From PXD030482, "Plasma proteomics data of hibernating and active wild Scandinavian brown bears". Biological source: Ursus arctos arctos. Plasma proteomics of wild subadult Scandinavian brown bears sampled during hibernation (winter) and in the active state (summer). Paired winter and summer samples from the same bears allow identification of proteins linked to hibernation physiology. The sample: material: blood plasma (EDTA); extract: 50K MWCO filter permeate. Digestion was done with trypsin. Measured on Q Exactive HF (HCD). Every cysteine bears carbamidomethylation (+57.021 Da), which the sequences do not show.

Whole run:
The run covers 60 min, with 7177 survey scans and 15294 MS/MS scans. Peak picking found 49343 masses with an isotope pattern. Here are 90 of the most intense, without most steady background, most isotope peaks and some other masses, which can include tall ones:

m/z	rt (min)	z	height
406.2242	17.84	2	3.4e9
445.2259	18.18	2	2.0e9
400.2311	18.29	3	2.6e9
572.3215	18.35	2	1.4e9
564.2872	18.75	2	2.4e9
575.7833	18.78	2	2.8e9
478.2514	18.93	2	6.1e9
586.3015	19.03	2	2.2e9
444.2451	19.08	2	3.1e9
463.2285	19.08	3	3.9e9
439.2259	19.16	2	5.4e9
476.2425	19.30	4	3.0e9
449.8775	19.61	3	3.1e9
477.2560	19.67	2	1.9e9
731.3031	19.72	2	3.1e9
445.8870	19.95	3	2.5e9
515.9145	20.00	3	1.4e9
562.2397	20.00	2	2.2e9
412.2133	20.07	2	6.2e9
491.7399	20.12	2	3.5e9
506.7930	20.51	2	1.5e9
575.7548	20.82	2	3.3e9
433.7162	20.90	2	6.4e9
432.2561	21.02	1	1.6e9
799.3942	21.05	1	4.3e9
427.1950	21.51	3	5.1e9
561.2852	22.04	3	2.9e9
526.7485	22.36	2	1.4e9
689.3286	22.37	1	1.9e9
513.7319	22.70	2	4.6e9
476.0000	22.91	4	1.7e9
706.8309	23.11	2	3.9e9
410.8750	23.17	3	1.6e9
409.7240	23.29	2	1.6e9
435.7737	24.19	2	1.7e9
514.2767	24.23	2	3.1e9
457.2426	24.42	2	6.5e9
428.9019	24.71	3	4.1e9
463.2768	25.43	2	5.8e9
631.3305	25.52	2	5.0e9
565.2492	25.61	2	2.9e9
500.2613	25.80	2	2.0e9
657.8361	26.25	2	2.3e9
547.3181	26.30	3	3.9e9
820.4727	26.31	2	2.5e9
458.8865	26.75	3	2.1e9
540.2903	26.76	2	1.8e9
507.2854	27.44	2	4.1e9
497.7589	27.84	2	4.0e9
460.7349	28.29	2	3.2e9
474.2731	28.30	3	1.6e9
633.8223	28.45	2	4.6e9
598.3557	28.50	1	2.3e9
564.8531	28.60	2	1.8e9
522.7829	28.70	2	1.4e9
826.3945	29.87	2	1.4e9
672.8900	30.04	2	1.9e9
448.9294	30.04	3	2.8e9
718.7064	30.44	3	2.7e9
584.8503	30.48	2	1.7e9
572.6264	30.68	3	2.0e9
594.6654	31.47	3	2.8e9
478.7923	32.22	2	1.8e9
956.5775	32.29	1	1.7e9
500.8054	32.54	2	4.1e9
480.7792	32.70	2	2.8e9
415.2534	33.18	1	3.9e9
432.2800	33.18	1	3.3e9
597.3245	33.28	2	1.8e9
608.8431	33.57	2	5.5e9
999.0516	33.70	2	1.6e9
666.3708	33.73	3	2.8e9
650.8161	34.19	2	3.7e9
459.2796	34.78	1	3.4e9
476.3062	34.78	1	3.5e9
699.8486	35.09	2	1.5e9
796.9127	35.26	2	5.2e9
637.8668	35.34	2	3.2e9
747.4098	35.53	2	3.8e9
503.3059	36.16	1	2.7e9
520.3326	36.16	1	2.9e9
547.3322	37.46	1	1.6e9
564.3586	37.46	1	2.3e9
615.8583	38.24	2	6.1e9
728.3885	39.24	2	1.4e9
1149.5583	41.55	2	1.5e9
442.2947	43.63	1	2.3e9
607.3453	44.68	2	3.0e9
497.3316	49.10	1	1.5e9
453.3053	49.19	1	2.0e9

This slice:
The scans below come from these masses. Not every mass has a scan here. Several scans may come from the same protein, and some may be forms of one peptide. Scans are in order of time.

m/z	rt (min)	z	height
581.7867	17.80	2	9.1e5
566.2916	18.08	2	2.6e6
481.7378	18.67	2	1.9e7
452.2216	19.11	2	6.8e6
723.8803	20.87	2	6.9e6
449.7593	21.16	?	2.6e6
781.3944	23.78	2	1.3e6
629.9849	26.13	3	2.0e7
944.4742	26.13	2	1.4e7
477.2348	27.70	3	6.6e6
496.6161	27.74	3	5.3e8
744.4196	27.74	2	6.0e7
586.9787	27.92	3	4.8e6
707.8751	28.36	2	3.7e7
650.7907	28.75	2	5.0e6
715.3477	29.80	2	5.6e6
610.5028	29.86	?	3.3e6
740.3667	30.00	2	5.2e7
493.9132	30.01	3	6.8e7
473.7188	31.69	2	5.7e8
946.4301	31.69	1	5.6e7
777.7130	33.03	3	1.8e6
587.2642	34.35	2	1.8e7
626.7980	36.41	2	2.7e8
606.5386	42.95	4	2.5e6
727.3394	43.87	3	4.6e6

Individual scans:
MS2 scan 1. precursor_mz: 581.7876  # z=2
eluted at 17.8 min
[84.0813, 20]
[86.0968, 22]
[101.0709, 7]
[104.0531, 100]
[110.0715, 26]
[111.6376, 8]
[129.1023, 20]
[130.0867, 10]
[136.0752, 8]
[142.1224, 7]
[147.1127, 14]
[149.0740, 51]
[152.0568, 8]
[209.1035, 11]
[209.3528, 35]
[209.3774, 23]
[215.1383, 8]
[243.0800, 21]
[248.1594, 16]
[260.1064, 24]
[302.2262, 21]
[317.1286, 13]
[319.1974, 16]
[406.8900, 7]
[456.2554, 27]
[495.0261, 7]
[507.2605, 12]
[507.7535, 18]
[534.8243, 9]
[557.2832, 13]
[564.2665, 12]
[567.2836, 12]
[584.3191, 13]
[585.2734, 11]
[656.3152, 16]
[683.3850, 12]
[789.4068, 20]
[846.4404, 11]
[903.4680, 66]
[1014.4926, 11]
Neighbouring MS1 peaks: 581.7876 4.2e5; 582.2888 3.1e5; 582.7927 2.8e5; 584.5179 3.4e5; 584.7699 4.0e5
Suggested sequence: MQGYVQHATK
Chance of being right: 0.99
Close rivals: none
Protein: Apolipoprotein C-III (APOC3, A0A452S109, Ursus americanus)
Marked peaks:
[84.0813, 20] imm. K-NH3
[86.0968, 22] ?
[101.0709, 7] imm. Q
[104.0531, 100] imm. M
[110.0715, 26] imm. H
[111.6376, 8] ?
[129.1023, 20] y1-H2O
[130.0867, 10] y1-NH3
[136.0752, 8] imm. Y
[142.1224, 7] ?
[147.1127, 14] y1
[149.0740, 51] ?
[152.0568, 8] ?
[209.1035, 11] HA internal
[209.3528, 35] ?
[209.3774, 23] ?
[215.1383, 8] ?
[243.0800, 21] b2-NH3
[248.1594, 16] y2
[260.1064, 24] b2
[302.2262, 21] ?
[317.1286, 13] b3
[319.1974, 16] y3
[406.8900, 7] ?
[456.2554, 27] y4
[495.0261, 7] ?
[507.2605, 12] y9-H2O^2
[507.7535, 18] y9-NH3^2
[534.8243, 9] ?
[557.2832, 13] ?
[564.2665, 12] ?
[567.2836, 12] y5-NH3
[584.3191, 13] y5
[585.2734, 11] ?
[656.3152, 16] ?
[683.3850, 12] y6
[789.4068, 20] ?
[846.4404, 11] y7
[903.4680, 66] y8
[1014.4926, 11] y9-NH3

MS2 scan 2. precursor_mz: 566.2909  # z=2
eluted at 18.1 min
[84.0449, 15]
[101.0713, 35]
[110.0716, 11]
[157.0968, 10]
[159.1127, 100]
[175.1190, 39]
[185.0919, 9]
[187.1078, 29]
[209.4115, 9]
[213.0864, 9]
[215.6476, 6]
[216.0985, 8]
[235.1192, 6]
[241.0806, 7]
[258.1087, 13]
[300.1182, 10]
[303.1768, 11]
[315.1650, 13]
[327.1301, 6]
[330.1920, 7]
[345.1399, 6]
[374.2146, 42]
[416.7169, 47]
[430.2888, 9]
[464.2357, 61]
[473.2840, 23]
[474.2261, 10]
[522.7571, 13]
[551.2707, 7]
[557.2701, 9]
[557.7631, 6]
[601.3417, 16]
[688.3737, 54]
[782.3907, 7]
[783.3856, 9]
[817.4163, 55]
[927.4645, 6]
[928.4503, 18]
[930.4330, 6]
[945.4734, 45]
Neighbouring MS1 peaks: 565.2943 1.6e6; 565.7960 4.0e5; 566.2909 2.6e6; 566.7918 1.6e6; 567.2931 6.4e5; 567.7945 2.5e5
Suggested sequence: SVQESQVAQR
Chance of being right: 0.99
Close rivals: none
Protein: Apolipoprotein C-III (APOC3, A0A452S109, Ursus americanus)
Marked peaks:
[84.0449, 15] imm. E-H2O
[101.0713, 35] imm. Q
[110.0716, 11] ?
[157.0968, 10] ?
[159.1127, 100] a2
[175.1190, 39] y1
[185.0919, 9] ?
[187.1078, 29] b2
[209.4115, 9] ?
[213.0864, 9] ?
[215.6476, 6] ?
[216.0985, 8] SQ internal
[235.1192, 6] ?
[241.0806, 7] ?
[258.1087, 13] QE internal
[300.1182, 10] ?
[303.1768, 11] y2
[315.1650, 13] b3
[327.1301, 6] QES-H2O internal
[330.1920, 7] ?
[345.1399, 6] QES internal
[374.2146, 42] y3
[416.7169, 47] ?
[430.2888, 9] ?
[464.2357, 61] y8-H2O^2
[473.2840, 23] y4
[474.2261, 10] ?
[522.7571, 13] ?
[551.2707, 7] ?
[557.2701, 9] ?
[557.7631, 6] ?
[601.3417, 16] y5
[688.3737, 54] y6
[782.3907, 7] ?
[783.3856, 9] ?
[817.4163, 55] y7
[927.4645, 6] y8-H2O
[928.4503, 18] y8-NH3
[930.4330, 6] ?
[945.4734, 45] y8

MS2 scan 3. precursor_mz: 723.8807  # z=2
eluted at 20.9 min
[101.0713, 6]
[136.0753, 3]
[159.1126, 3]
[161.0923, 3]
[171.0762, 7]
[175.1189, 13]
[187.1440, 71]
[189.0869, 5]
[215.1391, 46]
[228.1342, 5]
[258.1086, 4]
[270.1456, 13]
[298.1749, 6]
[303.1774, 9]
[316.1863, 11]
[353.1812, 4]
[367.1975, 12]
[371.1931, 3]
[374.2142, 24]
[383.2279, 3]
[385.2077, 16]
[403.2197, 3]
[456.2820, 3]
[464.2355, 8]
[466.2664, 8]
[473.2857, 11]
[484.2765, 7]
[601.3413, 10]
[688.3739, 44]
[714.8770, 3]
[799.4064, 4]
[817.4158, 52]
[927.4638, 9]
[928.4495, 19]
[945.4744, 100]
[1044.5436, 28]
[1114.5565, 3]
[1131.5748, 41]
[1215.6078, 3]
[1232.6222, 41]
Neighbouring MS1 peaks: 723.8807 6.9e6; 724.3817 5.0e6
Compared with scan 2, the neutral mass is about 315.18 Da heavier. The peaks in common include scan 2's y1, y2, y3, y4, y5, y6, y7 and y8.
Suggested sequence: TLTSVQESQVAQR
Chance of being right: 0.99
Close rivals: none
Protein: Apolipoprotein C-III (APOC3, A0A452S109, Ursus americanus)
Marked peaks:
[101.0713, 6] imm. Q
[136.0753, 3] ?
[159.1126, 3] ?
[161.0923, 3] TS-CO internal
[171.0762, 7] TS-H2O internal
[175.1189, 13] y1
[187.1440, 71] a2
[189.0869, 5] TS internal
[215.1391, 46] b2
[228.1342, 5] VQ internal
[258.1086, 4] QE internal
[270.1456, 13] ?
[298.1749, 6] b3-H2O
[303.1774, 9] y2
[316.1863, 11] b3
[353.1812, 4] ?
[367.1975, 12] ?
[371.1931, 3] ?
[374.2142, 24] y3
[383.2279, 3] ?
[385.2077, 16] b4-H2O
[403.2197, 3] b4
[456.2820, 3] ?
[464.2355, 8] y8-H2O^2
[466.2664, 8] ?
[473.2857, 11] y4
[484.2765, 7] b5-H2O
[601.3413, 10] y5
[688.3739, 44] y6
[714.8770, 3] p-H2O^2
[799.4064, 4] y7-H2O
[817.4158, 52] y7
[927.4638, 9] y8-H2O
[928.4495, 19] y8-NH3
[945.4744, 100] y8
[1044.5436, 28] y9
[1114.5565, 3] y10-NH3
[1131.5748, 41] y10
[1215.6078, 3] ?
[1232.6222, 41] y11

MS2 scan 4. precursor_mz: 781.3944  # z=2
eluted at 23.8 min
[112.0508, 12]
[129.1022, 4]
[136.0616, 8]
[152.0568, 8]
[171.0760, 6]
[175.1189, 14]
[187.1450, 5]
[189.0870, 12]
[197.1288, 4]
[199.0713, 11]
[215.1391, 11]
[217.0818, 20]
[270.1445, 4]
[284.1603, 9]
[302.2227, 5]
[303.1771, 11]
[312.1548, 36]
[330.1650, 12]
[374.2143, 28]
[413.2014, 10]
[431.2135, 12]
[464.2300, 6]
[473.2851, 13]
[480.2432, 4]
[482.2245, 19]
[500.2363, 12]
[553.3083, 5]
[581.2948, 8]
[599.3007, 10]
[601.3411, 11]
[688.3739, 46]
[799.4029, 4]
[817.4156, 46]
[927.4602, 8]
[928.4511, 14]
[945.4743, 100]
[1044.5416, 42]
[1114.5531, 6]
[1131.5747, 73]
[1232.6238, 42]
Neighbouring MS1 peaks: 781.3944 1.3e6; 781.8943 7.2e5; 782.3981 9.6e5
Compared with scan 3, the neutral mass is about 115.03 Da heavier. Shared peaks include that scan's y4, y5, y6, y7, y8, y9, y10 and y11. Moved by the same mass: that scan's b2 to 330.1650 (b3 here), b3 to 431.2135 (b4 here).
Suggested sequence: DTLTSVQESQVAQR
Chance of being right: 0.99
Close rivals: none
Protein: Apolipoprotein C-III (APOC3, A0A452S109, Ursus americanus)
Marked peaks:
[112.0508, 12] ?
[129.1022, 4] ?
[136.0616, 8] ?
[152.0568, 8] ?
[171.0760, 6] ?
[175.1189, 14] y1
[187.1450, 5] TL-CO internal
[189.0870, 12] a2
[197.1288, 4] TL-H2O internal
[199.0713, 11] b2-H2O
[215.1391, 11] TL internal
[217.0818, 20] b2
[270.1445, 4] ?
[284.1603, 9] ?
[302.2227, 5] ?
[303.1771, 11] y2
[312.1548, 36] b3-H2O
[330.1650, 12] b3
[374.2143, 28] y3
[413.2014, 10] b4-H2O
[431.2135, 12] b4
[464.2300, 6] ?
[473.2851, 13] y4
[480.2432, 4] ?
[482.2245, 19] ?
[500.2363, 12] b5-H2O
[553.3083, 5] ?
[581.2948, 8] ?
[599.3007, 10] b6-H2O
[601.3411, 11] y5
[688.3739, 46] y6
[799.4029, 4] y7-H2O
[817.4156, 46] y7
[927.4602, 8] y8-H2O
[928.4511, 14] y8-NH3
[945.4743, 100] y8
[1044.5416, 42] y9
[1114.5531, 6] y10-NH3
[1131.5747, 73] y10
[1232.6238, 42] y11

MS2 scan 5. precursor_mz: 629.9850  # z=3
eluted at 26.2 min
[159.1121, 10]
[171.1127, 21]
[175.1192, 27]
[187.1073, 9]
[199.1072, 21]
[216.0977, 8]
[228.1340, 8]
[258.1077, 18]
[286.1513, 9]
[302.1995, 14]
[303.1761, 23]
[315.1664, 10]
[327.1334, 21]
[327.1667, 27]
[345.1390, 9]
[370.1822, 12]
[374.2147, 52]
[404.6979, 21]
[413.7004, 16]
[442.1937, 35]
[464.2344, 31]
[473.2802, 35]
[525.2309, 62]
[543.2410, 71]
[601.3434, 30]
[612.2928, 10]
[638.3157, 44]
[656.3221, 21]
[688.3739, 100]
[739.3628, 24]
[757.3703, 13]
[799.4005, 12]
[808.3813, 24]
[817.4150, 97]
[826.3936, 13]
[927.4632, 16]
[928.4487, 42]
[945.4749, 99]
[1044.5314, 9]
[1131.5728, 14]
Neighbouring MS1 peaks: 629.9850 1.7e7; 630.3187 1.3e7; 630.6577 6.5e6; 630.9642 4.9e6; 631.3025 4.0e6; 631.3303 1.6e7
Compared with scan 4, this peptide measures about 326.16 Da heavier. Recurring here: scan 4's y3, y4, y5, y6, y7, y8, y9 and y10. Shifted by that mass: scan 4's b2 to 543.2410 (b5 here), b3 to 656.3221 (b6 here), b4 to 757.3703 (b7 here).
Suggested sequence: (+26)-TAQDTLTSVQESQVAQR
Chance of being right: 0.90
Close rivals: none
Protein: Apolipoprotein C-III (APOC3, A0A452S109, Ursus americanus)
Marked peaks:
[159.1121, 10] SV-CO internal
[171.1127, 21] a2
[175.1192, 27] y1
[187.1073, 9] SV internal
[199.1072, 21] b2
[216.0977, 8] SQ internal
[228.1340, 8] VQ internal
[258.1077, 18] QE internal
[286.1513, 9] y2-NH3
[302.1995, 14] ?
[303.1761, 23] y2
[315.1664, 10] SVQ internal
[327.1334, 21] ?
[327.1667, 27] b3
[345.1390, 9] QDT internal
[370.1822, 12] ?
[374.2147, 52] y3
[404.6979, 21] ?
[413.7004, 16] ?
[442.1937, 35] b4
[464.2344, 31] y8-H2O^2
[473.2802, 35] y4
[525.2309, 62] b5-H2O
[543.2410, 71] b5
[601.3434, 30] y5
[612.2928, 10] ?
[638.3157, 44] b6-H2O
[656.3221, 21] b6
[688.3739, 100] y6
[739.3628, 24] b7-H2O
[757.3703, 13] b7
[799.4005, 12] y7-H2O
[808.3813, 24] ?
[817.4150, 97] y7
[826.3936, 13] b8-H2O
[927.4632, 16] y8-H2O
[928.4487, 42] y8-NH3
[945.4749, 99] y8
[1044.5314, 9] y9
[1131.5728, 14] y10

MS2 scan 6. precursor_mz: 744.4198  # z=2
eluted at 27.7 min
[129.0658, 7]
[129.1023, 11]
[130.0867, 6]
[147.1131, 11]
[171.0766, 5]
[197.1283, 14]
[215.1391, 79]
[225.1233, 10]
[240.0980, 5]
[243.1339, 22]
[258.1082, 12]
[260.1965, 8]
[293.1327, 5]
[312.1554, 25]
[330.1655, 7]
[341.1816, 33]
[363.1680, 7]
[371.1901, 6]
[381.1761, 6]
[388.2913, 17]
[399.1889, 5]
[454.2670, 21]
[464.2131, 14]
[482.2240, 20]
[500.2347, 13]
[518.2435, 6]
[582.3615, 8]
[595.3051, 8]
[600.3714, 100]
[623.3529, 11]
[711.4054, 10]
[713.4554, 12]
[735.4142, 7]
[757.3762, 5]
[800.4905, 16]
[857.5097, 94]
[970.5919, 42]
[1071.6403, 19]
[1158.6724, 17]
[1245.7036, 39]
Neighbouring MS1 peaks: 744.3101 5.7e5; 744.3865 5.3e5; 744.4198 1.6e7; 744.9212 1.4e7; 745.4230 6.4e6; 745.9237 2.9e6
Suggested sequence: EISSTLGSIPDKLK
Chance of being right: 0.99
Close rivals: none
Protein: Apolipoprotein C-I (APOC1, P0DPH6, Ursus maritimus)
Marked peaks:
[129.0658, 7] ?
[129.1023, 11] y1-H2O
[130.0867, 6] y1-NH3
[147.1131, 11] y1
[171.0766, 5] ?
[197.1283, 14] ?
[215.1391, 79] a2
[225.1233, 10] b2-H2O
[240.0980, 5] ?
[243.1339, 22] b2
[258.1082, 12] ?
[260.1965, 8] y2
[293.1327, 5] ?
[312.1554, 25] b3-H2O
[330.1655, 7] b3
[341.1816, 33] PDK internal
[363.1680, 7] ?
[371.1901, 6] ?
[381.1761, 6] ?
[388.2913, 17] y3
[399.1889, 5] b4-H2O
[454.2670, 21] IPDK internal
[464.2131, 14] ?
[482.2240, 20] ?
[500.2347, 13] b5-H2O
[518.2435, 6] b5
[582.3615, 8] y5-H2O
[595.3051, 8] ?
[600.3714, 100] y5
[623.3529, 11] y12^2
[711.4054, 10] ?
[713.4554, 12] y6
[735.4142, 7] p-H2O^2
[757.3762, 5] b8-H2O
[800.4905, 16] y7
[857.5097, 94] y8
[970.5919, 42] y9
[1071.6403, 19] y10
[1158.6724, 17] y11
[1245.7036, 39] y12

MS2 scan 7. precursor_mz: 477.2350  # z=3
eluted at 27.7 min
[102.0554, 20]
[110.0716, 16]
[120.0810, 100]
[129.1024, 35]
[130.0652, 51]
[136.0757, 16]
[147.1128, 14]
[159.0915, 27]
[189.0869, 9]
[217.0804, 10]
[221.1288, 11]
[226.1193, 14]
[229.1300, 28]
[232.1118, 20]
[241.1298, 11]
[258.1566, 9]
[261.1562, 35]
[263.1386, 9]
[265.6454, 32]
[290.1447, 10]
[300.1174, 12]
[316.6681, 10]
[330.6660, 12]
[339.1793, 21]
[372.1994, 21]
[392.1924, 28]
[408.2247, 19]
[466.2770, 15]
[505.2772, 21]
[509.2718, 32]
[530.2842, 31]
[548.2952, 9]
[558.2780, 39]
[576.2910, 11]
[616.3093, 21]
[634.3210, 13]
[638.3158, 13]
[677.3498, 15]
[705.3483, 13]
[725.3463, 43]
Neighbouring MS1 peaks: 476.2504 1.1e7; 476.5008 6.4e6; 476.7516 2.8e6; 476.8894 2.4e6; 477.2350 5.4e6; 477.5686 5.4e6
Suggested sequence: TRNWFSETFNK
Chance of being right: 0.99
Close rivals: none
Protein: Apolipoprotein C-I (APOC1, P0DPH6, Ursus maritimus)
Marked peaks:
[102.0554, 20] imm. E
[110.0716, 16] ?
[120.0810, 100] imm. F
[129.1024, 35] y1-H2O
[130.0652, 51] ?
[136.0757, 16] ?
[147.1128, 14] y1
[159.0915, 27] imm. W
[189.0869, 9] SE-CO internal
[217.0804, 10] SE internal
[221.1288, 11] ?
[226.1193, 14] ?
[229.1300, 28] ?
[232.1118, 20] ?
[241.1298, 11] b2-NH3
[258.1566, 9] b2
[261.1562, 35] y2
[263.1386, 9] ?
[265.6454, 32] ?
[290.1447, 10] ?
[300.1174, 12] ?
[316.6681, 10] ?
[330.6660, 12] ?
[339.1793, 21] ?
[372.1994, 21] b3
[392.1924, 28] ?
[408.2247, 19] y3
[466.2770, 15] ?
[505.2772, 21] ?
[509.2718, 32] y4
[530.2842, 31] a4
[548.2952, 9] ?
[558.2780, 39] b4
[576.2910, 11] ?
[616.3093, 21] ?
[634.3210, 13] ?
[638.3158, 13] y5
[677.3498, 15] a5
[705.3483, 13] b5
[725.3463, 43] y6

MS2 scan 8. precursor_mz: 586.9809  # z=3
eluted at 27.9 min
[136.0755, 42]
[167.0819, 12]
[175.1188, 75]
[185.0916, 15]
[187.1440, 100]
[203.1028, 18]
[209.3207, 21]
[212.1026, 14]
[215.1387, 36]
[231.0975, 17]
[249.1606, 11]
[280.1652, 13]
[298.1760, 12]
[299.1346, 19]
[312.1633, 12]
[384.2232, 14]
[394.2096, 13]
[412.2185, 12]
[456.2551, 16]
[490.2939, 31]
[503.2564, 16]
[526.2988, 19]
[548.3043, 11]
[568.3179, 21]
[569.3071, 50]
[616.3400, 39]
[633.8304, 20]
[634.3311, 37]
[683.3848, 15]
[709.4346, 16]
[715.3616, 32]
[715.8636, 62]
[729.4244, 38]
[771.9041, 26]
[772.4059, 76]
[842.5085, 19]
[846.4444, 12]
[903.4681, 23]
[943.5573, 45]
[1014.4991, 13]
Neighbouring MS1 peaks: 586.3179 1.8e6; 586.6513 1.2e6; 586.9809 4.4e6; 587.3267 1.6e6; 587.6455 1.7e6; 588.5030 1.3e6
Compared with scan 1, this peptide measures about 596.36 Da heavier. The peaks in common include that scan's y4, y6, y7 and y8.
Suggested sequence: PSLLGLM(ox)QGYVQHATK
Chance of being right: 0.90
Close rivals: none
Protein: Apolipoprotein C-III (APOC3, A0A452S109, Ursus americanus)
Marked peaks:
[136.0755, 42] imm. Y
[167.0819, 12] b2-H2O
[175.1188, 75] ?
[185.0916, 15] b2
[187.1440, 100] ?
[203.1028, 18] ?
[209.3207, 21] ?
[212.1026, 14] ?
[215.1387, 36] ?
[231.0975, 17] ?
[249.1606, 11] ?
[280.1652, 13] b3-H2O
[298.1760, 12] b3
[299.1346, 19] ?
[312.1633, 12] ?
[384.2232, 14] ?
[394.2096, 13] ?
[412.2185, 12] ?
[456.2551, 16] y4
[490.2939, 31] ?
[503.2564, 16] ?
[526.2988, 19] ?
[548.3043, 11] ?
[568.3179, 21] ?
[569.3071, 50] ?
[616.3400, 39] ?
[633.8304, 20] ?
[634.3311, 37] ?
[683.3848, 15] y6
[709.4346, 16] ?
[715.3616, 32] ?
[715.8636, 62] ?
[729.4244, 38] ?
[771.9041, 26] ?
[772.4059, 76] ?
[842.5085, 19] ?
[846.4444, 12] y7
[903.4681, 23] y8
[943.5573, 45] ?
[1014.4991, 13] y9-NH3

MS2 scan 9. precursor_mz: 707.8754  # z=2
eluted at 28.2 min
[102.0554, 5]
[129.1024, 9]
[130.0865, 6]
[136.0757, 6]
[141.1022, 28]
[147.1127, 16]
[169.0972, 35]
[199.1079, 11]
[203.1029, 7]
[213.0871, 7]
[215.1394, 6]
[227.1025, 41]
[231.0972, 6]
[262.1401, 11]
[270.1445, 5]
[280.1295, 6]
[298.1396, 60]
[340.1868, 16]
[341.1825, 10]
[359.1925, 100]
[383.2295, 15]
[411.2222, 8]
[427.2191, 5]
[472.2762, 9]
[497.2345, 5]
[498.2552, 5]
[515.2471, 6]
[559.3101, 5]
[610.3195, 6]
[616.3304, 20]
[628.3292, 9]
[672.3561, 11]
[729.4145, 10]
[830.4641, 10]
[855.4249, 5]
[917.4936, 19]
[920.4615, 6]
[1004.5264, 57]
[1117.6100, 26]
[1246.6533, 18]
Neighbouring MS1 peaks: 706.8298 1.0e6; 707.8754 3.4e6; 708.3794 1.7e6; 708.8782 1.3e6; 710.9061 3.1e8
Suggested sequence: APEISSTLGSIPDK
Chance of being right: 0.99
Close rivals: none
Protein: Apolipoprotein C-I (APOC1, P0DPH6, Ursus maritimus)
Marked peaks:
[102.0554, 5] imm. E
[129.1024, 9] y1-H2O
[130.0865, 6] y1-NH3
[136.0757, 6] ?
[141.1022, 28] a2
[147.1127, 16] y1
[169.0972, 35] b2
[199.1079, 11] PE-CO internal
[203.1029, 7] ?
[213.0871, 7] PD internal
[215.1394, 6] TL internal
[227.1025, 41] PE internal
[231.0972, 6] ?
[262.1401, 11] y2
[270.1445, 5] a3
[280.1295, 6] b3-H2O
[298.1396, 60] b3
[340.1868, 16] PEI internal
[341.1825, 10] y3-H2O
[359.1925, 100] y3
[383.2295, 15] a4
[411.2222, 8] b4
[427.2191, 5] PEIS internal
[472.2762, 9] y4
[497.2345, 5] ?
[498.2552, 5] b5
[515.2471, 6] ?
[559.3101, 5] y5
[610.3195, 6] ?
[616.3304, 20] y6
[628.3292, 9] ?
[672.3561, 11] y13^2
[729.4145, 10] y7
[830.4641, 10] y8
[855.4249, 5] ?
[917.4936, 19] y9
[920.4615, 6] ?
[1004.5264, 57] y10
[1117.6100, 26] y11
[1246.6533, 18] y12

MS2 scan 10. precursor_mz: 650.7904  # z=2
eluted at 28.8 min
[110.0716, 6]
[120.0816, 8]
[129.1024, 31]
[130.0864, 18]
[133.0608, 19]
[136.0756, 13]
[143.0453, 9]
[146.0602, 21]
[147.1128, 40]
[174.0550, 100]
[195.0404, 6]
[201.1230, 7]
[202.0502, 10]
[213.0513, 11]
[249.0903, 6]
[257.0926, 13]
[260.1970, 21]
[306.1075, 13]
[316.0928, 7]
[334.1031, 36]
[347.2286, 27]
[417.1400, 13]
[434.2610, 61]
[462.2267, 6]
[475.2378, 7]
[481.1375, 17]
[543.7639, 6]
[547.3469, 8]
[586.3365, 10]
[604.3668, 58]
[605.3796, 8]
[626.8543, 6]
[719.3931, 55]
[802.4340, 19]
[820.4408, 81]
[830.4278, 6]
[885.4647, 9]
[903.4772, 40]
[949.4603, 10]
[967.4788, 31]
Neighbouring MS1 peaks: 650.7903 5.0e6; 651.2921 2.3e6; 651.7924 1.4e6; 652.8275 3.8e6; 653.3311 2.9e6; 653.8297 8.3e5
Suggested sequence: DW(diox)M(ox)TDGISSLK
Chance of being right: 0.90
Close rivals: none
Protein: Apolipoprotein C-III (APOC3, A0A452S109, Ursus americanus)
Marked peaks:
[110.0716, 6] ?
[120.0816, 8] ?
[129.1024, 31] y1-H2O
[130.0864, 18] y1-NH3
[133.0608, 19] ?
[136.0756, 13] ?
[143.0453, 9] ?
[146.0602, 21] ?
[147.1128, 40] y1
[174.0550, 100] ?
[195.0404, 6] ?
[201.1230, 7] IS internal
[202.0502, 10] ?
[213.0513, 11] ?
[249.0903, 6] M(ox)T internal
[257.0926, 13] ?
[260.1970, 21] y2
[306.1075, 13] a2
[316.0928, 7] b2-H2O
[334.1031, 36] b2
[347.2286, 27] y3
[417.1400, 13] b3-CH4SO
[434.2610, 61] y4
[462.2267, 6] ?
[475.2378, 7] y9-H2O^2
[481.1375, 17] b3
[543.7639, 6] ?
[547.3469, 8] y5
[586.3365, 10] ?
[604.3668, 58] y6
[605.3796, 8] ?
[626.8543, 6] ?
[719.3931, 55] y7
[802.4340, 19] y8-H2O
[820.4408, 81] y8
[830.4278, 6] ?
[885.4647, 9] ?
[903.4772, 40] y9-CH4SO
[949.4603, 10] y9-H2O
[967.4788, 31] y9

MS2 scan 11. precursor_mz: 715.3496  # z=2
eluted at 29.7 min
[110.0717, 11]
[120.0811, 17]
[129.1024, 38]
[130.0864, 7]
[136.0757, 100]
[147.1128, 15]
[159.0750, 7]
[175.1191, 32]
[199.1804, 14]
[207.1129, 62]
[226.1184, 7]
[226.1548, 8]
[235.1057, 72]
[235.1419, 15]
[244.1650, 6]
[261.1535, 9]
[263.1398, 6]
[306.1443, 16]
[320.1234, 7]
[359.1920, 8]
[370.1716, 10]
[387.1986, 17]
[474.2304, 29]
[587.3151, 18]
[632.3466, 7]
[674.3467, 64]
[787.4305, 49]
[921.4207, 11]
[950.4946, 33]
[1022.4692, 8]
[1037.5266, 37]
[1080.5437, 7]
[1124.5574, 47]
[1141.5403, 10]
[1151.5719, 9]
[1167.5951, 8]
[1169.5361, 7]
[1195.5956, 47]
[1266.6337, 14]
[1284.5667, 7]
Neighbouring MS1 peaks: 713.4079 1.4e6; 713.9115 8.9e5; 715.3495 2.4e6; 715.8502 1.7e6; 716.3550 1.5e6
Suggested sequence: TRNWFSETFNK
Chance of being right: 0.90
Close rivals: none
Protein: Apolipoprotein C-I (APOC1, P0DPH6, Ursus maritimus)
Marked peaks:
[110.0717, 11] ?
[120.0811, 17] imm. F
[129.1024, 38] y1-H2O
[130.0864, 7] y1-NH3
[136.0757, 100] ?
[147.1128, 15] y1
[159.0750, 7] ?
[175.1191, 32] ?
[199.1804, 14] ?
[207.1129, 62] ?
[226.1184, 7] ?
[226.1548, 8] ?
[235.1057, 72] ?
[235.1419, 15] ?
[244.1650, 6] ?
[261.1535, 9] y2
[263.1398, 6] ?
[306.1443, 16] ?
[320.1234, 7] ?
[359.1920, 8] ?
[370.1716, 10] ?
[387.1986, 17] ?
[474.2304, 29] ?
[587.3151, 18] ?
[632.3466, 7] ?
[674.3467, 64] ?
[787.4305, 49] ?
[921.4207, 11] b7
[950.4946, 33] ?
[1022.4692, 8] b8
[1037.5266, 37] ?
[1080.5437, 7] ?
[1124.5574, 47] ?
[1141.5403, 10] a9
[1151.5719, 9] ?
[1167.5951, 8] ?
[1169.5361, 7] b9
[1195.5956, 47] ?
[1266.6337, 14] ?
[1284.5667, 7] ?

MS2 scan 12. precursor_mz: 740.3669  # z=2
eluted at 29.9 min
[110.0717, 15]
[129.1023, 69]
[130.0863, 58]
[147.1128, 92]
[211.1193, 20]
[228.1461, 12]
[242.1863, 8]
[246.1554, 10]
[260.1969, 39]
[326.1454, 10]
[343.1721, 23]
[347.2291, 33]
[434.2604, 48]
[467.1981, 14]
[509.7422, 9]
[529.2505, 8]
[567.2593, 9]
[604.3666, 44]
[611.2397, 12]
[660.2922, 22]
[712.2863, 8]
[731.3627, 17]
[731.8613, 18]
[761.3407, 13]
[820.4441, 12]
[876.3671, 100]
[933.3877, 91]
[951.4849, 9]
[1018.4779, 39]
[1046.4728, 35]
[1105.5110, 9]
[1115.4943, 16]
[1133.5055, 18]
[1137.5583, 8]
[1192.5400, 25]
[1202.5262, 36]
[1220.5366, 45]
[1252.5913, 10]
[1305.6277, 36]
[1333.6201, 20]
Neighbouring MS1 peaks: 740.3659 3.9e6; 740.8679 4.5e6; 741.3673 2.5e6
Relative to scan 10, this peptide measures about 179.15 Da heavier. The peaks in common include that scan's y1, y2, y3, y4, y6 and y8. Moved by the same mass: scan 10's b3 to 660.2922 (b5 here).
Suggested sequence: ARDWMTDGISSLK
Chance of being right: 0.99
Close rivals: none
Protein: Apolipoprotein C-III (APOC3, A0A452S109, Ursus americanus)
Marked peaks:
[110.0717, 15] ?
[129.1023, 69] y1-H2O
[130.0863, 58] y1-NH3
[147.1128, 92] y1
[211.1193, 20] b2-NH3
[228.1461, 12] b2
[242.1863, 8] y2-H2O
[246.1554, 10] ?
[260.1969, 39] y2
[326.1454, 10] b3-NH3
[343.1721, 23] b3
[347.2291, 33] y3
[434.2604, 48] y4
[467.1981, 14] b8^2
[509.7422, 9] ?
[529.2505, 8] b4
[567.2593, 9] b10^2
[604.3666, 44] y6
[611.2397, 12] ?
[660.2922, 22] b5
[712.2863, 8] ?
[731.3627, 17] p-H2O^2
[731.8613, 18] p-H2O^2 iso1
[761.3407, 13] b6
[820.4441, 12] y8
[876.3671, 100] b7
[933.3877, 91] b8
[951.4849, 9] y9
[1018.4779, 39] a9
[1046.4728, 35] b9
[1105.5110, 9] a10
[1115.4943, 16] b10-H2O
[1133.5055, 18] b10
[1137.5583, 8] y10
[1192.5400, 25] a11
[1202.5262, 36] b11-H2O
[1220.5366, 45] b11
[1252.5913, 10] y11
[1305.6277, 36] a12
[1333.6201, 20] b12

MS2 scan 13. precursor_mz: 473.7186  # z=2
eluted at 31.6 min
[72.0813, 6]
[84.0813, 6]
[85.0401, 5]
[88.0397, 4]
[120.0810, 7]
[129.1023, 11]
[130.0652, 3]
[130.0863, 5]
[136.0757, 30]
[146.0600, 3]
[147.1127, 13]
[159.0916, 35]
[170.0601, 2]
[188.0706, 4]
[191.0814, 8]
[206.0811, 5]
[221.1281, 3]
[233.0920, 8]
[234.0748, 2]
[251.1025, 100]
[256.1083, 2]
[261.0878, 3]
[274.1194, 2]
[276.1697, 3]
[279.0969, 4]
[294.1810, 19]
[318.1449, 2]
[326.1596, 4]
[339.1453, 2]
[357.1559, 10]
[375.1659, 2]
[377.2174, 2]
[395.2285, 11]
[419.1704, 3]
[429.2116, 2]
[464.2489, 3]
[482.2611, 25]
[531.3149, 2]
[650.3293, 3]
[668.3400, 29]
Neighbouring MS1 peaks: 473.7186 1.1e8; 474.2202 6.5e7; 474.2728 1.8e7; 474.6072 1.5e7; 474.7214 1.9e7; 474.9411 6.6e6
Suggested sequence: DYWSTFK
Chance of being right: 0.99
Close rivals: none
Protein: Apolipoprotein C-III (APOC3, A0A452S109, Ursus americanus)
Marked peaks:
[72.0813, 6] ?
[84.0813, 6] imm. K-NH3
[85.0401, 5] ?
[88.0397, 4] a1
[120.0810, 7] imm. F
[129.1023, 11] y1-H2O
[130.0652, 3] ?
[130.0863, 5] y1-NH3
[136.0757, 30] imm. Y
[146.0600, 3] ?
[147.1127, 13] y1
[159.0916, 35] imm. W
[170.0601, 2] ?
[188.0706, 4] ?
[191.0814, 8] ?
[206.0811, 5] ?
[221.1281, 3] ?
[233.0920, 8] ?
[234.0748, 2] ?
[251.1025, 100] a2
[256.1083, 2] WS-H2O internal
[261.0878, 3] b2-H2O
[274.1194, 2] WS internal
[276.1697, 3] y2-H2O
[279.0969, 4] b2
[294.1810, 19] y2
[318.1449, 2] ?
[326.1596, 4] y5-NH3^2
[339.1453, 2] ?
[357.1559, 10] WST-H2O internal
[375.1659, 2] WST internal
[377.2174, 2] y3-H2O
[395.2285, 11] y3
[419.1704, 3] ?
[429.2116, 2] ?
[464.2489, 3] y4-H2O
[482.2611, 25] y4
[531.3149, 2] ?
[650.3293, 3] y5-H2O
[668.3400, 29] y5

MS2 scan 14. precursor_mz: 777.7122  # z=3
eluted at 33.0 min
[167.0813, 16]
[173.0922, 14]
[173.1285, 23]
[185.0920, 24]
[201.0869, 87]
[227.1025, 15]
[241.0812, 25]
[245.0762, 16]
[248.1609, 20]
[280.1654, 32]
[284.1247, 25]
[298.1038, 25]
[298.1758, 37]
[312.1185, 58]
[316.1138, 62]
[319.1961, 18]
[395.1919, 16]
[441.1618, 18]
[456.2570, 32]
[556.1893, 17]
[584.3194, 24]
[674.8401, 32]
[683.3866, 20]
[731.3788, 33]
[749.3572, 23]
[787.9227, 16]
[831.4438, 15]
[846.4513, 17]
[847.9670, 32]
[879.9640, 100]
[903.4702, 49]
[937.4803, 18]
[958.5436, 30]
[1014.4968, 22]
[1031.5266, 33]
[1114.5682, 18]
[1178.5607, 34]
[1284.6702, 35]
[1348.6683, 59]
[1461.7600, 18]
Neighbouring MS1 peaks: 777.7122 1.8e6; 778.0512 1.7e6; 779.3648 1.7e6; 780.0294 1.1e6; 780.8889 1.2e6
Compared with scan 8, the neutral mass is about 572.19 Da heavier. The peaks in common include that scan's y4, y6, y7 and y8.
Suggested sequence: QEAEDPSLLGLM(ox)QGYVQHATK
Chance of being right: 0.99
Close rivals: none
Protein: Apolipoprotein C-III (APOC3, A0A452S109, Ursus americanus)
Marked peaks:
[167.0813, 16] PS-H2O internal
[173.0922, 14] AT internal
[173.1285, 23] ?
[185.0920, 24] PS internal
[201.0869, 87] EA internal
[227.1025, 15] ?
[241.0812, 25] b2-NH3
[245.0762, 16] ED internal
[248.1609, 20] y2
[280.1654, 32] PSL-H2O internal
[284.1247, 25] ?
[298.1038, 25] AED-H2O internal
[298.1758, 37] PSL internal
[312.1185, 58] b3-NH3
[316.1138, 62] AED internal
[319.1961, 18] y3
[395.1919, 16] ?
[441.1618, 18] b4-NH3
[456.2570, 32] y4
[556.1893, 17] b5-NH3
[584.3194, 24] y5
[674.8401, 32] y12^2
[683.3866, 20] y6
[731.3788, 33] y13^2
[749.3572, 23] ?
[787.9227, 16] y14^2
[831.4438, 15] y15^2
[846.4513, 17] y7
[847.9670, 32] y16-CH4SO^2
[879.9640, 100] y16^2
[903.4702, 49] y8
[937.4803, 18] y17^2
[958.5436, 30] ?
[1014.4968, 22] y9-NH3
[1031.5266, 33] y9
[1114.5682, 18] y10-CH4SO
[1178.5607, 34] y10
[1284.6702, 35] y12-CH4SO
[1348.6683, 59] y12
[1461.7600, 18] y13

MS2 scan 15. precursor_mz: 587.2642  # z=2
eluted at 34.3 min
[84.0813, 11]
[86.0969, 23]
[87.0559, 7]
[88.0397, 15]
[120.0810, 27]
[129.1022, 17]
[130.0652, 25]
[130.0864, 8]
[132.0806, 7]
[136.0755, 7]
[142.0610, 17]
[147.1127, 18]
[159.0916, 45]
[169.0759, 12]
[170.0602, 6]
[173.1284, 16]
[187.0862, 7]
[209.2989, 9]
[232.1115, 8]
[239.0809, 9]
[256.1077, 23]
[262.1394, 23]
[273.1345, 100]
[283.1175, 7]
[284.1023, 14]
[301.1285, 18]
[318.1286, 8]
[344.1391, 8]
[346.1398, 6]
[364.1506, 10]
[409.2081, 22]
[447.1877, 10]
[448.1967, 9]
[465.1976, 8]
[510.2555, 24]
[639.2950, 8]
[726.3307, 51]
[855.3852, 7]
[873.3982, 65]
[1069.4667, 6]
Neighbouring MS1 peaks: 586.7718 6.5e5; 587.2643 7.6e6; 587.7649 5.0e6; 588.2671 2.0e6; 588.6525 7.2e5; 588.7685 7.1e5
Suggested sequence: NWFSETFN(deam)K
Chance of being right: 0.99
Close rivals: none
Protein: Apolipoprotein C-I (APOC1, P0DPH6, Ursus maritimus)
Marked peaks:
[84.0813, 11] imm. K-NH3
[86.0969, 23] ?
[87.0559, 7] a1
[88.0397, 15] ?
[120.0810, 27] imm. F
[129.1022, 17] y1-H2O
[130.0652, 25] ?
[130.0864, 8] y1-NH3
[132.0806, 7] ?
[136.0755, 7] ?
[142.0610, 17] ?
[147.1127, 18] y1
[159.0916, 45] imm. W
[169.0759, 12] ?
[170.0602, 6] ?
[173.1284, 16] ?
[187.0862, 7] ?
[209.2989, 9] ?
[232.1115, 8] ?
[239.0809, 9] ?
[256.1077, 23] ?
[262.1394, 23] y2
[273.1345, 100] a2
[283.1175, 7] b2-H2O
[284.1023, 14] b2-NH3
[301.1285, 18] b2
[318.1286, 8] SET internal
[344.1391, 8] ?
[346.1398, 6] FSE-H2O internal
[364.1506, 10] FSE internal
[409.2081, 22] y3
[447.1877, 10] ?
[448.1967, 9] b3
[465.1976, 8] FSET internal
[510.2555, 24] y4
[639.2950, 8] y5
[726.3307, 51] y6
[855.3852, 7] y7-H2O
[873.3982, 65] y7
[1069.4667, 6] ?

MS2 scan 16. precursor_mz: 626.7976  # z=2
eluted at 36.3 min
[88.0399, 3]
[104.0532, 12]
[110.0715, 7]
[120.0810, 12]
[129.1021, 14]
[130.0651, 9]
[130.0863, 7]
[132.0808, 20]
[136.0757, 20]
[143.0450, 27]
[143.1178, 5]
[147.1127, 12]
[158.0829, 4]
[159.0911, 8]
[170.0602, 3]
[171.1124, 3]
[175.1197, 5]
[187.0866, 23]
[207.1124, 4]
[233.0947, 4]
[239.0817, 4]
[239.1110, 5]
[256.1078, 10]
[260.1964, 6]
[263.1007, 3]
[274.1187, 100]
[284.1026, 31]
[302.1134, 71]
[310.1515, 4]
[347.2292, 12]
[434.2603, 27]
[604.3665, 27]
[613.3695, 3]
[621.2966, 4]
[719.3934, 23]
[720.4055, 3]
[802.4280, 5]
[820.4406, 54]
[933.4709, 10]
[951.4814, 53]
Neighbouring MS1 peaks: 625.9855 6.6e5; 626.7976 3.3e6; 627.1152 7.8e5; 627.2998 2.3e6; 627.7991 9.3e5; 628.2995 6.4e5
Relative to scan 12, the neutral mass is about 227.14 Da lighter. Recurring here: scan 12's y1, y2, y3, y4, y6, y8 and y9. Moved by the same mass: that scan's b4 to 302.1134 (b2 here).
Suggested sequence: DWMTDGISSLK
Chance of being right: 0.99
Close rivals: none
Protein: Apolipoprotein C-III (APOC3, A0A452S109, Ursus americanus)
Marked peaks:
[88.0399, 3] a1
[104.0532, 12] imm. M
[110.0715, 7] ?
[120.0810, 12] ?
[129.1021, 14] y1-H2O
[130.0651, 9] ?
[130.0863, 7] y1-NH3
[132.0808, 20] ?
[136.0757, 20] ?
[143.0450, 27] ?
[143.1178, 5] GI-CO internal
[147.1127, 12] y1
[158.0829, 4] ?
[159.0911, 8] imm. W
[170.0602, 3] ?
[171.1124, 3] GI internal
[175.1197, 5] ?
[187.0866, 23] ?
[207.1124, 4] ?
[233.0947, 4] MT internal
[239.0817, 4] ?
[239.1110, 5] ?
[256.1078, 10] ?
[260.1964, 6] y2
[263.1007, 3] ?
[274.1187, 100] a2
[284.1026, 31] b2-H2O
[302.1134, 71] b2
[310.1515, 4] ?
[347.2292, 12] y3
[434.2603, 27] y4
[604.3665, 27] y6
[613.3695, 3] ?
[621.2966, 4] ?
[719.3934, 23] y7
[720.4055, 3] ?
[802.4280, 5] y8-H2O
[820.4406, 54] y8
[933.4709, 10] y9-H2O
[951.4814, 53] y9

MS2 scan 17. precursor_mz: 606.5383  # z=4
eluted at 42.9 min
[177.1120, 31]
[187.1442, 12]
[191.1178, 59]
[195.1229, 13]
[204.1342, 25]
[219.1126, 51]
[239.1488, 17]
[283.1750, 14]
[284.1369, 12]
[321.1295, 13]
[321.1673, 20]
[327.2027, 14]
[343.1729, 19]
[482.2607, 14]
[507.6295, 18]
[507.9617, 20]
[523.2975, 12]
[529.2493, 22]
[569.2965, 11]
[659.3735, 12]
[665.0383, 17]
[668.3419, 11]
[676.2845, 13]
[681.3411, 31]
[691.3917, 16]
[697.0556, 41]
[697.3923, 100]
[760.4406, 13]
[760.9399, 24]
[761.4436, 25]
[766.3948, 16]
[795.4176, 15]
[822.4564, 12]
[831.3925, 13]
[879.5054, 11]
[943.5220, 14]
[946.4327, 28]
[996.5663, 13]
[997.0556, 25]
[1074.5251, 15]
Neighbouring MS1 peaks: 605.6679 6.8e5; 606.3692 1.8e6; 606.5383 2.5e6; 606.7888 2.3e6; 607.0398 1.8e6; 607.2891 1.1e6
Suggested sequence: ARDWM(ox)TDGISSLKDYWSTFK
Chance of being right: 0.99
Close rivals: none
Protein: Apolipoprotein C-III (APOC3, A0A452S109, Ursus americanus)
Marked peaks:
[177.1120, 31] ?
[187.1442, 12] ?
[191.1178, 59] ?
[195.1229, 13] ?
[204.1342, 25] ?
[219.1126, 51] ?
[239.1488, 17] ?
[283.1750, 14] ?
[284.1369, 12] ?
[321.1295, 13] ?
[321.1673, 20] ?
[327.2027, 14] ?
[343.1729, 19] b3
[482.2607, 14] y4
[507.6295, 18] ?
[507.9617, 20] ?
[523.2975, 12] ?
[529.2493, 22] b4
[569.2965, 11] ?
[659.3735, 12] ?
[665.0383, 17] ?
[668.3419, 11] y5
[676.2845, 13] b5
[681.3411, 31] y11^2
[691.3917, 16] ?
[697.0556, 41] ?
[697.3923, 100] ?
[760.4406, 13] ?
[760.9399, 24] ?
[761.4436, 25] ?
[766.3948, 16] y13^2
[795.4176, 15] ?
[822.4564, 12] ?
[831.3925, 13] ?
[879.5054, 11] ?
[943.5220, 14] ?
[946.4327, 28] y7
[996.5663, 13] ?
[997.0556, 25] ?
[1074.5251, 15] y8

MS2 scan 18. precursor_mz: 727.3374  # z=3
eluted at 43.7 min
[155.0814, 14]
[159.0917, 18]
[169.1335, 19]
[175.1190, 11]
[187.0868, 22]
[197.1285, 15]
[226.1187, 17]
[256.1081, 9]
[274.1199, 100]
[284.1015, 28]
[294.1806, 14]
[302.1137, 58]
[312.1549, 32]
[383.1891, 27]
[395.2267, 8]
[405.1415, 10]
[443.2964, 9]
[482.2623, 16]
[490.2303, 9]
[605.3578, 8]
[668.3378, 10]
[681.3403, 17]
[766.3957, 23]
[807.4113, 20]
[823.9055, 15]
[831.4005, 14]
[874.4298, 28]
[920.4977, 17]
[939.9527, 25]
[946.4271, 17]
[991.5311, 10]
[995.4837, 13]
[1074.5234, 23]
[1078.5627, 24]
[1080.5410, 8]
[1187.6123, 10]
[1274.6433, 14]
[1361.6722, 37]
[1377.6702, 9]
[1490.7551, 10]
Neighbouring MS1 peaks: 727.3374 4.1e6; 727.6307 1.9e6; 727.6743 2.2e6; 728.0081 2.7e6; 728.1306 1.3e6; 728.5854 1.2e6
Against scan 16, the neutral mass is about 927.41 Da heavier. The peaks in common include that scan's b2. Moved by the same mass: that scan's y1 to 1074.5234 (y8 here), y2 to 1187.6123 (y9 here), y3 to 1274.6433 (y10 here), y4 to 1361.6722 (y11 here).
Suggested sequence: DWMTDGISSLKDYWSTFK
Chance of being right: 0.99
Close rivals: none
Protein: Apolipoprotein C-III (APOC3, A0A452S109, Ursus americanus)
Marked peaks:
[155.0814, 14] ?
[159.0917, 18] imm. W
[169.1335, 19] ?
[175.1190, 11] ?
[187.0868, 22] ?
[197.1285, 15] ?
[226.1187, 17] ?
[256.1081, 9] ?
[274.1199, 100] a2
[284.1015, 28] b2-H2O
[294.1806, 14] y2
[302.1137, 58] b2
[312.1549, 32] ?
[383.1891, 27] ?
[395.2267, 8] y3
[405.1415, 10] MTDG internal
[443.2964, 9] ?
[482.2623, 16] y4
[490.2303, 9] ?
[605.3578, 8] ?
[668.3378, 10] y5
[681.3403, 17] y11^2
[766.3957, 23] y13^2
[807.4113, 20] ?
[823.9055, 15] y14^2
[831.4005, 14] y6
[874.4298, 28] y15^2
[920.4977, 17] ?
[939.9527, 25] y16^2
[946.4271, 17] y7
[991.5311, 10] ?
[995.4837, 13] ?
[1074.5234, 23] y8
[1078.5627, 24] ?
[1080.5410, 8] ?
[1187.6123, 10] y9
[1274.6433, 14] y10
[1361.6722, 37] y11
[1377.6702, 9] ?
[1490.7551, 10] ?

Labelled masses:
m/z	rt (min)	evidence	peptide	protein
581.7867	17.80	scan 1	MQGYVQHATK	APOC3
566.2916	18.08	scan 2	SVQESQVAQR	APOC3
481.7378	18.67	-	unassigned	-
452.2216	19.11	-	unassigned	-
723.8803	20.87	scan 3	TLTSVQESQVAQR	APOC3
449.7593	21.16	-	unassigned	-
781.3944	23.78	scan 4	DTLTSVQESQVAQR	APOC3
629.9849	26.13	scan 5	(+26)-TAQDTLTSVQESQVAQR	APOC3
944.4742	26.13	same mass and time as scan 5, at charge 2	(+26)-TAQDTLTSVQESQVAQR	APOC3
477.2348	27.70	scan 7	TRNWFSETFNK	APOC1
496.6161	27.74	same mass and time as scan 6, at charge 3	EISSTLGSIPDKLK	APOC1
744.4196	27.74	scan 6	EISSTLGSIPDKLK	APOC1
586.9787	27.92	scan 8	PSLLGLM(ox)QGYVQHATK	APOC3
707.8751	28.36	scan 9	APEISSTLGSIPDK	APOC1
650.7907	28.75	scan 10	DW(diox)M(ox)TDGISSLK	APOC3
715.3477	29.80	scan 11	TRNWFSETFNK	APOC1
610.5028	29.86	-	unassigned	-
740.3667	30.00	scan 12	ARDWMTDGISSLK	APOC3
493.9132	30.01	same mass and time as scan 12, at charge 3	ARDWMTDGISSLK	APOC3
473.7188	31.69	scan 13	DYWSTFK	APOC3
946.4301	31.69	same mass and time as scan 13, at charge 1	DYWSTFK	APOC3
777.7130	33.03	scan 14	QEAEDPSLLGLM(ox)QGYVQHATK	APOC3
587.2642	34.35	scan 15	NWFSETFN(deam)K	APOC1
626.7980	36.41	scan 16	DWMTDGISSLK	APOC3
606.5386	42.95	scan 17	ARDWM(ox)TDGISSLKDYWSTFK	APOC3
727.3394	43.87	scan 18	DWMTDGISSLKDYWSTFK	APOC3

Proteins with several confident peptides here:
- Scans 1, 2, 3, 4, 5, 8, 10, 12, 13, 14, 16, 17 and 18: 12 peptides of Apolipoprotein C-III (APOC3, A0A452S109, Ursus americanus). These scans cover residues 21-78 of its 100 residues.
- Scans 6, 7, 9, 11 and 15: 4 peptides of Apolipoprotein C-I (APOC1, P0DPH6, Ursus maritimus). These scans cover residues 27-42 and 68-78 of its 88 residues.